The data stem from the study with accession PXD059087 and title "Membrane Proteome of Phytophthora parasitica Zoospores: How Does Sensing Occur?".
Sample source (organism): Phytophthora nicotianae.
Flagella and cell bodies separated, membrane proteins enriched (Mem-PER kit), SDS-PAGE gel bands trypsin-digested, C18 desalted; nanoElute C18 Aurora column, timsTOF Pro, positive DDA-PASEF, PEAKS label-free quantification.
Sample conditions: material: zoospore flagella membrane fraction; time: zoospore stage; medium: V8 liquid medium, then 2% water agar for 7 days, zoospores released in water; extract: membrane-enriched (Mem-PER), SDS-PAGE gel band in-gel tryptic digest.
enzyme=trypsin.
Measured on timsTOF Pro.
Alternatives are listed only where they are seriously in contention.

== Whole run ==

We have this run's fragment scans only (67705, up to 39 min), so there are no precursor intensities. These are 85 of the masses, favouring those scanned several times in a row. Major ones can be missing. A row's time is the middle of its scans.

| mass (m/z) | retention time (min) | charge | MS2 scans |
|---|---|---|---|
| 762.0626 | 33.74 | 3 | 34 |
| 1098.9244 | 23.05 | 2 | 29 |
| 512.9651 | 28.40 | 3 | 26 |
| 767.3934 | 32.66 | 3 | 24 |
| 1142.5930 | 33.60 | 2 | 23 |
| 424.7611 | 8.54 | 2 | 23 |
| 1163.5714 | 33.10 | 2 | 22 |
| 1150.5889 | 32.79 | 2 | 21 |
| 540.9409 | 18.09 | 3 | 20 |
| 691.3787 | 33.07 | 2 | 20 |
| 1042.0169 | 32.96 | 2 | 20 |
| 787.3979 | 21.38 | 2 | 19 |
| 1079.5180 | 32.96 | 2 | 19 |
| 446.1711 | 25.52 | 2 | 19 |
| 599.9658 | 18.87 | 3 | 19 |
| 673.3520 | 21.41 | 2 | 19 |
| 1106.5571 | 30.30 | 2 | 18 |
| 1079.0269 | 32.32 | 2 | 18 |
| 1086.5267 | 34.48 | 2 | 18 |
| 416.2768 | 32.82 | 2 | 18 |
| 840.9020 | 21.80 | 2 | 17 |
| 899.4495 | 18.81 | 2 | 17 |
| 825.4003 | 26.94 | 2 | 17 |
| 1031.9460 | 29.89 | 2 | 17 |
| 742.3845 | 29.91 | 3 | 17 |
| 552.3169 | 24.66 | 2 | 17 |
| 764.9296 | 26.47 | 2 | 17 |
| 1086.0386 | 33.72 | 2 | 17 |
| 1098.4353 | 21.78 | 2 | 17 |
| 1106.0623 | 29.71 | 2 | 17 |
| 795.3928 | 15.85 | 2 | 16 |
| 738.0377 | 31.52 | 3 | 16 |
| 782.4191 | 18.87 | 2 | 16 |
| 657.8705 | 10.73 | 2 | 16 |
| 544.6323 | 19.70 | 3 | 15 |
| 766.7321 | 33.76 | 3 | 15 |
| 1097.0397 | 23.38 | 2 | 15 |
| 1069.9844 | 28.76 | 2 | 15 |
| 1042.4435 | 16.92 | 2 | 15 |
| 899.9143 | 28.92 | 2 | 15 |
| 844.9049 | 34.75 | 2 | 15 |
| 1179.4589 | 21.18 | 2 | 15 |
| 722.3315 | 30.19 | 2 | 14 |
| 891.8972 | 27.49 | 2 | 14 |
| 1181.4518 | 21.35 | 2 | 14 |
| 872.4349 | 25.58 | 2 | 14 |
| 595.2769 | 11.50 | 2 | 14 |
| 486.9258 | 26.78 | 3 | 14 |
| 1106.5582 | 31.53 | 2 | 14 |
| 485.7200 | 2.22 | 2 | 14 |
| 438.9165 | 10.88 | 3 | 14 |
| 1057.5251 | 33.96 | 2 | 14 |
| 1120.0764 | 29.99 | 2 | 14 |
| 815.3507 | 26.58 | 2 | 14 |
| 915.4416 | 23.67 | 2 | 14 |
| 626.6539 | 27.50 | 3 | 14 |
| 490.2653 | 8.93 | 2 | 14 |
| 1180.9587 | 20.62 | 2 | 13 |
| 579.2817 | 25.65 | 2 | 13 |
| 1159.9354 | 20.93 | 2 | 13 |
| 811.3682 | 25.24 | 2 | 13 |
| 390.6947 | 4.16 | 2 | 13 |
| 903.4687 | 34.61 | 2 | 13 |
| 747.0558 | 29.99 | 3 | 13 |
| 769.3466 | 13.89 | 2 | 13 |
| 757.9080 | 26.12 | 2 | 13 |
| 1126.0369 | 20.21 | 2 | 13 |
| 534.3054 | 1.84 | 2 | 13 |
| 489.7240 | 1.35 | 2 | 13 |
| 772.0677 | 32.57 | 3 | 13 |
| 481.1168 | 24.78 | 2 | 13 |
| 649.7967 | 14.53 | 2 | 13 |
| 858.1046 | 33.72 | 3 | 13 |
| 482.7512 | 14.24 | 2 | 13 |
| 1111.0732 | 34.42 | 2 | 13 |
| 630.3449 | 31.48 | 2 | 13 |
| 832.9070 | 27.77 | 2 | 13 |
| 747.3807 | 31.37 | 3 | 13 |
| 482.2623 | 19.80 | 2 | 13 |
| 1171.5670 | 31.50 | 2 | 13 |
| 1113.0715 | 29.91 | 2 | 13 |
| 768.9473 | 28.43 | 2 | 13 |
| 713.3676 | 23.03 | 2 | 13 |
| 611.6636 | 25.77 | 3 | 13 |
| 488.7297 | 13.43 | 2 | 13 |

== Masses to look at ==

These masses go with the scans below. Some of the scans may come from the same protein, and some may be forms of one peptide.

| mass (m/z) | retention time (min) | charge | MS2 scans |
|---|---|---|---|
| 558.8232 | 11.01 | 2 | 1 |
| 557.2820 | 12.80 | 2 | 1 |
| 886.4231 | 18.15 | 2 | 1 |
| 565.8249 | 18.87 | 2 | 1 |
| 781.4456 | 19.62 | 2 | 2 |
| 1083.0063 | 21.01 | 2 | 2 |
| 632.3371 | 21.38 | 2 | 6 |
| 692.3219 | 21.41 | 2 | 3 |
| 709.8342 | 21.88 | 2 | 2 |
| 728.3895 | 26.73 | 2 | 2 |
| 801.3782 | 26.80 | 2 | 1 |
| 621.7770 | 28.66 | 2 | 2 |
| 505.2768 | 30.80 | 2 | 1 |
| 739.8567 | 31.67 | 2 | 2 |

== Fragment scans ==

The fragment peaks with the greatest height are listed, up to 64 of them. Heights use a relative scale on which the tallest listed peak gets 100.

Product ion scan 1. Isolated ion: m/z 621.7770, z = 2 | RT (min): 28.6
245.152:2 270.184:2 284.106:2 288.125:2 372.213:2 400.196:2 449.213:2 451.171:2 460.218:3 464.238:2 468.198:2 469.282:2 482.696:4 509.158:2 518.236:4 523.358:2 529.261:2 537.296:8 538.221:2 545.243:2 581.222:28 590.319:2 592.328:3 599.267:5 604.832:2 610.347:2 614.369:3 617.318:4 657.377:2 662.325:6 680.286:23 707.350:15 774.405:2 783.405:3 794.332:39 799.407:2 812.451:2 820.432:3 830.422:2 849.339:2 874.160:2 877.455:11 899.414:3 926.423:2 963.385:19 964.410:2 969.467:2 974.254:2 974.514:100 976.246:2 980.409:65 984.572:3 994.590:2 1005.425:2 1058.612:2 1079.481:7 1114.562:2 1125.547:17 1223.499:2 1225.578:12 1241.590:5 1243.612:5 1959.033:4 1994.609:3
Peptide call: YVWNVMC[Carbamidomethyl]DR (prob. 99%)
Protein: Uncharacterized protein (L914_06755, W2NJQ9)
Ions assigned:
mz,ion
400.196,internal-VWN
449.213,b3
545.243,b4-H2O
581.222,y4
662.325,b5
680.286,y5
794.332,y6
963.385,y7-NH3
980.409,y7
1079.481,y8

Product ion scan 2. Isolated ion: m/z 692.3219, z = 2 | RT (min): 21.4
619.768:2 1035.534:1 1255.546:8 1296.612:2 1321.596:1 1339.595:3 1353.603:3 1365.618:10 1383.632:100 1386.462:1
Peptide call: unidentified

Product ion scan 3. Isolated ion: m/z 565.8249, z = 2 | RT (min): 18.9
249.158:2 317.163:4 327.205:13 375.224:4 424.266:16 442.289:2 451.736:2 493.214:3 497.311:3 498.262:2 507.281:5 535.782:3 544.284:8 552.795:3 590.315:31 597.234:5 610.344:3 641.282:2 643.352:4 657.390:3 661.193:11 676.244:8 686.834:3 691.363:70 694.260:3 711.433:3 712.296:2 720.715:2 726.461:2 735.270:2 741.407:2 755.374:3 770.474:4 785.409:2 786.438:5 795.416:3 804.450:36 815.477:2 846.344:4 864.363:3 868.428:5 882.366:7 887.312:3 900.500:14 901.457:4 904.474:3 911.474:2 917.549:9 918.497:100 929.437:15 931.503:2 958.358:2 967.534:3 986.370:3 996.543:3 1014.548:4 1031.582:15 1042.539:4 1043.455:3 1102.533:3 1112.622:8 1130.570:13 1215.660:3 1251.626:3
Peptide call: VLNLTSGAVEK (prob. 99%)
Protein: Translation initiation factor beta propellor-like domain-containing protein (L914_07622, W2J6V4)
Ions assigned:
mz,ion
327.205,b3
375.224,y3
507.281,y10-H2O^2
590.315,y6
610.344,b6-H2O
691.363,y7
786.438,y8-H2O
804.450,y8
901.457,y9-NH3
918.497,y9
1014.548,y10-NH3
1031.582,y10

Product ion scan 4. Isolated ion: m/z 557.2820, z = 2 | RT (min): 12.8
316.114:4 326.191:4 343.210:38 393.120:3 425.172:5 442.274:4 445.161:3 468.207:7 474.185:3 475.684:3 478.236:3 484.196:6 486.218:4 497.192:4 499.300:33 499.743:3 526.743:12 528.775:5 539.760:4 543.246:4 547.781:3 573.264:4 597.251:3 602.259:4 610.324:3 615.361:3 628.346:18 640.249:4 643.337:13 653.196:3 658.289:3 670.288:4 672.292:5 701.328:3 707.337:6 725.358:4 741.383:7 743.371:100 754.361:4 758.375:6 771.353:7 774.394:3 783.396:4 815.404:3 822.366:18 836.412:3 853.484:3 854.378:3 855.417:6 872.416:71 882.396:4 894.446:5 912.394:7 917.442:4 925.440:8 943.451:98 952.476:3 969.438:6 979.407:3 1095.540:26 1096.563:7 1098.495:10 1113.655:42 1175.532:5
Peptide call: GLAEDEGVPAR (prob. 99%)
Protein: Uncharacterized protein (L914_06755, W2NJQ9)
Ions assigned:
mz,ion
316.114,internal-AED
343.210,y3
442.274,y4
445.161,internal-AEDE
468.207,b5-H2O
486.218,b5
499.300,y5
528.775,y10^2
597.251,b6-H2O
610.324,y6-H2O
628.346,y6
672.292,b7
725.358,y7-H2O
743.371,y7
771.353,b8
872.416,y8
925.440,y9-H2O
943.451,y9

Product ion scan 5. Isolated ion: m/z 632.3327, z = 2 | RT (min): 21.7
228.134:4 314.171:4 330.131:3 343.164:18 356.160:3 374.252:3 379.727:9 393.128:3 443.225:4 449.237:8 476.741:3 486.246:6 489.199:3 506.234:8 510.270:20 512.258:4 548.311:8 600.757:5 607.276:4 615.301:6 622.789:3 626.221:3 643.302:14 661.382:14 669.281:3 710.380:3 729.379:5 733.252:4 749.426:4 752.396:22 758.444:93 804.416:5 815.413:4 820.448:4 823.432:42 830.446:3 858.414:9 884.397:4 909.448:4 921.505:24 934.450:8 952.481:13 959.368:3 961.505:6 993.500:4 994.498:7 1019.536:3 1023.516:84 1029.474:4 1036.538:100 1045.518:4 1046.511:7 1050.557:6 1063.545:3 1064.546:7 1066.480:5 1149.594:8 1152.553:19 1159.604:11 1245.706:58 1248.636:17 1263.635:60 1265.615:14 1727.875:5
Peptide call: NIDYPIVTNSK (prob. 99%)
Protein: Ribosomal protein S2 (rps2, A0A222AK71)
Ions assigned:
mz,ion
228.134,b2
343.164,b3
379.727,y7^2
449.237,y4
489.199,b4-NH3
506.234,b4
548.311,y5
661.382,y6
758.444,y7
921.505,y8
1036.538,y9
1149.594,y10
Likely interfering peptide: LEAEAEITAYR [z=2] - b3 314.171, y4 510.270, y6 752.396, y7 823.432, y8 952.481, y9 1023.516, y10 1152.553

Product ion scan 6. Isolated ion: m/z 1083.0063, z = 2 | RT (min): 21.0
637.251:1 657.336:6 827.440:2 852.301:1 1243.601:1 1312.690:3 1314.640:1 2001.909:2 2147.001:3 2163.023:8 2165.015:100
Peptide call: YTESSSPVATDAEGLPSSPNR (prob. 90%)
Protein: Uncharacterized protein (L914_06755, W2NJQ9)
Ions assigned:
mz,ion
637.251,b6-H2O
657.336,y6
827.440,y8
1243.601,y12
1314.640,y13
2165.015,parent

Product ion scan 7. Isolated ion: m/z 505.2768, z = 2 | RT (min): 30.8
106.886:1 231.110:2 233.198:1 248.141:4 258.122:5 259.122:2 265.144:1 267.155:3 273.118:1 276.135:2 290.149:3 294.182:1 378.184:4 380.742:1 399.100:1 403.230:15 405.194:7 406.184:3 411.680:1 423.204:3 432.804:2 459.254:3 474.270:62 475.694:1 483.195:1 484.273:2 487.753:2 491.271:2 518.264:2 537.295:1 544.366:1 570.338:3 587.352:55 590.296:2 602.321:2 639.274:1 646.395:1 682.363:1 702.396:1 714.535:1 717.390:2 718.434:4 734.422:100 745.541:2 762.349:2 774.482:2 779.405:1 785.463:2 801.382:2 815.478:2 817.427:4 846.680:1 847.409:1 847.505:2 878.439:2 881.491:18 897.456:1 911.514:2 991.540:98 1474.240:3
Peptide call: QFFIAIDR (prob. 99%)
Protein: RNA helicase (AM587_10009603, W2K4Z6)
Ions assigned:
mz,ion
248.141,a2
258.122,b2-H2O
273.118,y2-NH3
276.135,b2
290.149,y2
294.182,y5^2
403.230,y3
405.194,b3-H2O
423.204,b3
474.270,y4
587.352,y5
590.296,b5-NH3
702.396,b6-H2O
717.390,y6-NH3
734.422,y6
817.427,b7-H2O
881.491,y7

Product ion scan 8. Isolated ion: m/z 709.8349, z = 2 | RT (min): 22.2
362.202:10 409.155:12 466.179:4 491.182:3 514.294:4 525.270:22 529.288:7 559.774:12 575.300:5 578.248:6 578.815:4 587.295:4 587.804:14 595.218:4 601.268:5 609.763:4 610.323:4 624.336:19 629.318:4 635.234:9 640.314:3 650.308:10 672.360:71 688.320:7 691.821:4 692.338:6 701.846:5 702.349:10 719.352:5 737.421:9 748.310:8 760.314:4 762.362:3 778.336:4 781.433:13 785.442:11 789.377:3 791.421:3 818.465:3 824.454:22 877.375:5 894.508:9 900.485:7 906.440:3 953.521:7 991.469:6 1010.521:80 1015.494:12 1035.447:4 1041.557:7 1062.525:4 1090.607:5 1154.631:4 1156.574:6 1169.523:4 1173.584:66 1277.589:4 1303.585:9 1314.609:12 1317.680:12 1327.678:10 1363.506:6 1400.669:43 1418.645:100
Peptide call: NMYGESLVYTNK (prob. 99%)
Protein: Ribosomal protein S2 (rps2, A0A222AK71)
Ions assigned:
mz,ion
362.202,y3
409.155,b3
466.179,b4
525.270,y4
587.295,y10^2
595.218,b5
624.336,y5
737.421,y6
824.454,y7
877.375,b8-NH3
1010.521,y9
1173.584,y10

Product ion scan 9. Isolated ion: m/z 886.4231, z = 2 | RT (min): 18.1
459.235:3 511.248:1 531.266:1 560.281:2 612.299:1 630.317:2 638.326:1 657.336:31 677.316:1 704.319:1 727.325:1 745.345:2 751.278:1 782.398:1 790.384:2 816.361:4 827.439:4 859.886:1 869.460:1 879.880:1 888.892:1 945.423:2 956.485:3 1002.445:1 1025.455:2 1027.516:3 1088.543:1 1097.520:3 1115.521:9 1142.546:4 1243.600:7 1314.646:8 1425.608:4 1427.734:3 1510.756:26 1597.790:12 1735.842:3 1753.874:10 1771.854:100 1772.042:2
Compared with scan 6, the neutral mass is about 393.17 Da lighter. The peaks in common include scan 6's y6, y8, y12 and y13.
Peptide call: SSSPVATDAEGLPSSPNR (prob. 99%)
Protein: Uncharacterized protein (L914_06755, W2NJQ9)
Ions assigned:
mz,ion
511.248,b6-H2O
560.281,y5
612.299,b7-H2O
630.317,b7
657.336,y6
727.325,b8-H2O
745.345,b8
790.384,y16-H2O^2
827.439,y8
945.423,b10
956.485,y9
1002.445,b11
1027.516,y10
1097.520,b12-H2O
1115.521,b12
1142.546,y11
1243.600,y12
1314.646,y13
1510.756,y15
1597.790,y16
1771.854,parent

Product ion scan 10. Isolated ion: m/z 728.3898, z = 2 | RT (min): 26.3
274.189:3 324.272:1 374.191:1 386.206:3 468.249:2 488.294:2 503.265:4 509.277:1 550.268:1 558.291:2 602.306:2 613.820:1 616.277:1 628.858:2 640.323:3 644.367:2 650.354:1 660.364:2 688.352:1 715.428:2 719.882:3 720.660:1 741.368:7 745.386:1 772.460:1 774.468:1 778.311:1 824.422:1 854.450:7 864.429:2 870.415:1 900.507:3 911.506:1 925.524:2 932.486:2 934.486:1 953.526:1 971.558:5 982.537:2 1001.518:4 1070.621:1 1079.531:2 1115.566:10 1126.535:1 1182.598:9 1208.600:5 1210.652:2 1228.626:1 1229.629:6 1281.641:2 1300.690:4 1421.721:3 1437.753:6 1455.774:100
Peptide call: GVAINFLTHNDVR (prob. 99%)
Protein: RNA helicase (AM587_10009603, W2K4Z6)
Ions assigned:
mz,ion
274.189,y2
503.265,y4
558.291,y9^2
640.323,y5
650.354,y11^2
715.428,b7
719.882,parent-NH3^2
741.368,y6
854.450,y7
953.526,b9
1001.518,y8
1115.566,y9
1182.598,b11
1210.652,y10-H2O
1228.626,y10
1281.641,b12
1455.774,parent
Likely interfering peptide: ISANVAQQVAVEVK [z=2] - b4 386.206, y7 772.460, b9 911.506, y9 971.558, b10 982.537, y10 1070.621

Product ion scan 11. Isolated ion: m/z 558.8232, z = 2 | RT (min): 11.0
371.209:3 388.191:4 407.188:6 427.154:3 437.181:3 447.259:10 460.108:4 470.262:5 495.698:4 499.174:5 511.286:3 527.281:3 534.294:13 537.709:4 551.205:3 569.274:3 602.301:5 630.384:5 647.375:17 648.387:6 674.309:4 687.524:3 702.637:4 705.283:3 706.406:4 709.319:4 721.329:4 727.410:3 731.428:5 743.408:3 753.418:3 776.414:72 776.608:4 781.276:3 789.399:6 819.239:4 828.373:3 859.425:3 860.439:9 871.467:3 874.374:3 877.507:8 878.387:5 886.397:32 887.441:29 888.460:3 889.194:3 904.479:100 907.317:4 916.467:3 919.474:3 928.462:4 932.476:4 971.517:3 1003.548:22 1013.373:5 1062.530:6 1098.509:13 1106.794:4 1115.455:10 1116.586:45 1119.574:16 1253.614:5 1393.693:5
Peptide call: IVQEISTQAK (prob. 99%)
Protein: Translation initiation factor beta propellor-like domain-containing protein (L914_07622, W2J6V4)
Ions assigned:
mz,ion
447.259,y4
470.262,b4
534.294,y5
647.375,y6
753.418,b7-H2O
776.414,y7
887.441,y8-NH3
904.479,y8
1003.548,y9

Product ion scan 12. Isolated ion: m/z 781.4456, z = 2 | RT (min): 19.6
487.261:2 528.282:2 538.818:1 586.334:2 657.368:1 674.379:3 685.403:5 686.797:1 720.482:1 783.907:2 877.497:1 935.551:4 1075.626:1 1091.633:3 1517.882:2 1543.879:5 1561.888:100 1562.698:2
Peptide call: TLQQGVHIVVGTPGR (prob. 99%)
Protein: RNA helicase (AM587_10009603, W2K4Z6)
Ions assigned:
mz,ion
487.261,y5
528.282,b5
586.334,y6
657.368,b13-NH3^2
674.379,y13^2
685.403,y7
877.497,b8
935.551,y9
1075.626,b10
1091.633,y11
1561.888,parent

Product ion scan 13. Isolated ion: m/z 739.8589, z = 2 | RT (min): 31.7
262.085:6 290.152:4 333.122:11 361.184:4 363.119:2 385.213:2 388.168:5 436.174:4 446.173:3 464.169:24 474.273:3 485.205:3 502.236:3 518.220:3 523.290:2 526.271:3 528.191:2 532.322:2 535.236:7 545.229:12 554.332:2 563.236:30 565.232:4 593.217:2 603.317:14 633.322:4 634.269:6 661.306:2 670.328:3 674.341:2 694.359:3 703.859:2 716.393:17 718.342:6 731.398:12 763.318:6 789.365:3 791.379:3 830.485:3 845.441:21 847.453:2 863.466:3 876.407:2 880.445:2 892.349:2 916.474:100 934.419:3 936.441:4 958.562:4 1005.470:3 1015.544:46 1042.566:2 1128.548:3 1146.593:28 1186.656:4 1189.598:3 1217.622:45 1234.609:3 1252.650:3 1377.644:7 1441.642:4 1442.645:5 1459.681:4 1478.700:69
Peptide call: TC[Carbamidomethyl]AMVAEIEAIDR (prob. 98%)
Protein: Uncharacterized protein (L914_06755, W2NJQ9)
Ions assigned:
mz,ion
262.085,b2
333.122,b3
363.119,internal-C[Carbamidomethyl]AM
385.213,y3-H2O
464.169,b4
474.273,y4
535.236,a5
545.229,b5-H2O
563.236,b5
603.317,y5
634.269,b6
716.393,y6
763.318,b7
845.441,y7
876.407,b8
916.474,y8
1015.544,y9
1146.593,y10
1217.622,y11
1377.644,y12
1478.700,parent

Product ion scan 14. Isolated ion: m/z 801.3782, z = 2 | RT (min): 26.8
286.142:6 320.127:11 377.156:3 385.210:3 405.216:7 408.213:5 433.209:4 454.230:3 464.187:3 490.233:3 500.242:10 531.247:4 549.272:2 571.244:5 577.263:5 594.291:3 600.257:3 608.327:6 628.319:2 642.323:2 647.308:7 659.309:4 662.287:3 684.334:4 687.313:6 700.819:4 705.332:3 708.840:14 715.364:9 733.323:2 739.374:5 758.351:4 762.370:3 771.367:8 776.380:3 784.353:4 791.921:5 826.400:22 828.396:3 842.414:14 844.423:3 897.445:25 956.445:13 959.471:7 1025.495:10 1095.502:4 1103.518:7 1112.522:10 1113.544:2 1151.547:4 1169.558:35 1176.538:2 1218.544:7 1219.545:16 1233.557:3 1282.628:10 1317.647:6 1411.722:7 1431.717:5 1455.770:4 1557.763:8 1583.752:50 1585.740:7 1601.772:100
Peptide call: GDFLGSQASMSLSSSK (prob. 99%)
Protein: Uncharacterized protein (L914_06755, W2NJQ9)
Ions assigned:
mz,ion
320.127,b3
405.216,a4
408.213,y4
433.209,b4
490.233,b5
549.272,a6
577.263,b6
608.327,y6
687.313,b7-H2O
705.332,b7
715.364,y14^2
739.374,y7
758.351,b8-H2O
826.400,y8
897.445,y9
1025.495,y10
1095.502,y11-NH3
1112.522,y11
1151.547,y12-H2O
1169.558,y12
1176.538,b12-H2O
1282.628,y13
1411.722,y14-H2O

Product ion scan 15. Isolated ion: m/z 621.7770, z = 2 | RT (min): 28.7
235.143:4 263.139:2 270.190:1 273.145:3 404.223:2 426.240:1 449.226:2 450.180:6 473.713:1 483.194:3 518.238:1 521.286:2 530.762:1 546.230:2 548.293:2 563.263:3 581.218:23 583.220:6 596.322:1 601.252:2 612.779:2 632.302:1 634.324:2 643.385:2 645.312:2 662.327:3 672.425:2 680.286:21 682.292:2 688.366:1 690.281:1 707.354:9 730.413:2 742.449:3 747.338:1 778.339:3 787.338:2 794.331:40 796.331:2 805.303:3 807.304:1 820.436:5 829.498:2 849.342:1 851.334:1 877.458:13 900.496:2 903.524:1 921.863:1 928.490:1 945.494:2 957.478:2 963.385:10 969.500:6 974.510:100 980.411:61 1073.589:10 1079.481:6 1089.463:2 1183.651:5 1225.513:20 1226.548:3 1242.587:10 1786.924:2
The same precursor as scan 1 and at about the same time. The peaks in common include that scan's b5, y4, y5, y6, y7 and y8.
Peptide call: YVWNVMC[Carbamidomethyl]DR (prob. 99%)
Protein: Uncharacterized protein (L914_06755, W2NJQ9)
Ions assigned:
mz,ion
235.143,a2
263.139,b2
449.226,b3
450.180,y3
546.230,b4-NH3
563.263,b4
581.218,y4
645.312,b5-NH3
662.327,b5
680.286,y5
794.331,y6
963.385,y7-NH3
980.411,y7
1079.481,y8

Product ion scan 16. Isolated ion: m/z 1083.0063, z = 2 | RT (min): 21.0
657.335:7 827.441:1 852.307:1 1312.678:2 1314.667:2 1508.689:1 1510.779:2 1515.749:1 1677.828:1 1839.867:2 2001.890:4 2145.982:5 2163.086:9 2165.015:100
Against scan 9, this peptide measures about 393.17 Da heavier. Shared peaks include that scan's y6, y8 and y15. Shifted by that mass: scan 9's b12 to 1508.689 (b15 here).
Peptide call: YTESSSPVATDAEGLPSSPNR (prob. 60%)
Protein: Uncharacterized protein (L914_06755, W2NJQ9), if the peptide is right
Ions assigned:
mz,ion
657.335,y6
827.441,y8
1508.689,b15
1510.779,y15

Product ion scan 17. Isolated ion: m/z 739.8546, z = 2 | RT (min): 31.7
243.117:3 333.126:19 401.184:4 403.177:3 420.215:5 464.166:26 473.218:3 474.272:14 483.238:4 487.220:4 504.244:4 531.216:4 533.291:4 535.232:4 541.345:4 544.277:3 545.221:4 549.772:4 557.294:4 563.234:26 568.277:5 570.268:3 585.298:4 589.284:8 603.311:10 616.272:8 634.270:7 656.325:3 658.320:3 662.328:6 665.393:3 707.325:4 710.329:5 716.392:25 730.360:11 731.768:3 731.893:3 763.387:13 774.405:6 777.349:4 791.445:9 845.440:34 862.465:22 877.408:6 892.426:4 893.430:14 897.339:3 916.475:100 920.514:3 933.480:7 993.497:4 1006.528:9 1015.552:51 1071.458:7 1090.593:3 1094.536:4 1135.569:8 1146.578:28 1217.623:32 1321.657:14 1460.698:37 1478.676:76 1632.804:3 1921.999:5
The same precursor as scan 13 and at about the same time. The peaks in common include that scan's y4, y5, y6, y7, y8, y9, y10 and y11.
Peptide call: TC[Carbamidomethyl]AMVAEIEAIDR (prob. 99%)
Protein: Uncharacterized protein (L914_06755, W2NJQ9)
Ions assigned:
mz,ion
333.126,b3
464.166,b4
474.272,y4
545.221,b5-H2O
563.234,b5
585.298,y5-H2O
603.311,y5
634.270,b6
716.392,y6
845.440,y7
916.475,y8
1015.552,y9
1146.578,y10
1217.623,y11

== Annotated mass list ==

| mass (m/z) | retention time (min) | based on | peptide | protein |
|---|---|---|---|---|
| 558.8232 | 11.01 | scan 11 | IVQEISTQAK | Translation initiation factor beta propellor-like domain-containing protein (W2J6V4) |
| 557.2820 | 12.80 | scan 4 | GLAEDEGVPAR | Uncharacterized protein (W2NJQ9) |
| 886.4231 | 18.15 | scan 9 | SSSPVATDAEGLPSSPNR | Uncharacterized protein (W2NJQ9) |
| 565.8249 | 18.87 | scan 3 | VLNLTSGAVEK | Translation initiation factor beta propellor-like domain-containing protein (W2J6V4) |
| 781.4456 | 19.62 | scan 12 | TLQQGVHIVVGTPGR | RNA helicase (W2K4Z6) |
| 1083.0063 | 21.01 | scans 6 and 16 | YTESSSPVATDAEGLPSSPNR | Uncharacterized protein (W2NJQ9) |
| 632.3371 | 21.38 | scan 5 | NIDYPIVTNSK | rps2 |
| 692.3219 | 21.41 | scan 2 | unassigned | - |
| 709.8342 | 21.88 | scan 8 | NMYGESLVYTNK | rps2 |
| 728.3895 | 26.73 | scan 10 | GVAINFLTHNDVR | RNA helicase (W2K4Z6) |
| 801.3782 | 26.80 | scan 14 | GDFLGSQASMSLSSSK | Uncharacterized protein (W2NJQ9) |
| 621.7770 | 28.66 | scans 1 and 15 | YVWNVMC[Carbamidomethyl]DR | Uncharacterized protein (W2NJQ9) |
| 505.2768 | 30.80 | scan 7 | QFFIAIDR | RNA helicase (W2K4Z6) |
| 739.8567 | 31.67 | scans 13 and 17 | TC[Carbamidomethyl]AMVAEIEAIDR | Uncharacterized protein (W2NJQ9) |

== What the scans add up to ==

- Scans 1, 4, 6, 9, 13, 14, 15 and 17: 6 peptides of Uncharacterized protein (L914_06755, W2NJQ9). These scans cover residues 280-288, 366-386, 399-411, 560-570 and 713-728 of its 876 residues. Scan 16 may belong here too.
- Scans 3 and 11: 2 peptides of Translation initiation factor beta propellor-like domain-containing protein (L914_07622, W2J6V4). These scans cover residues 87-97 and 137-146 of its 303 residues.
- Scans 5 and 8: 2 peptides of Ribosomal protein S2 (rps2, A0A222AK71). These scans cover residues 22-33 and 171-181 of its 197 residues.
- Scans 7, 10 and 12: 3 peptides of RNA helicase (AM587_10009603, W2K4Z6). These scans cover residues 152-166, 253-260 and 375-387 of its 411 residues.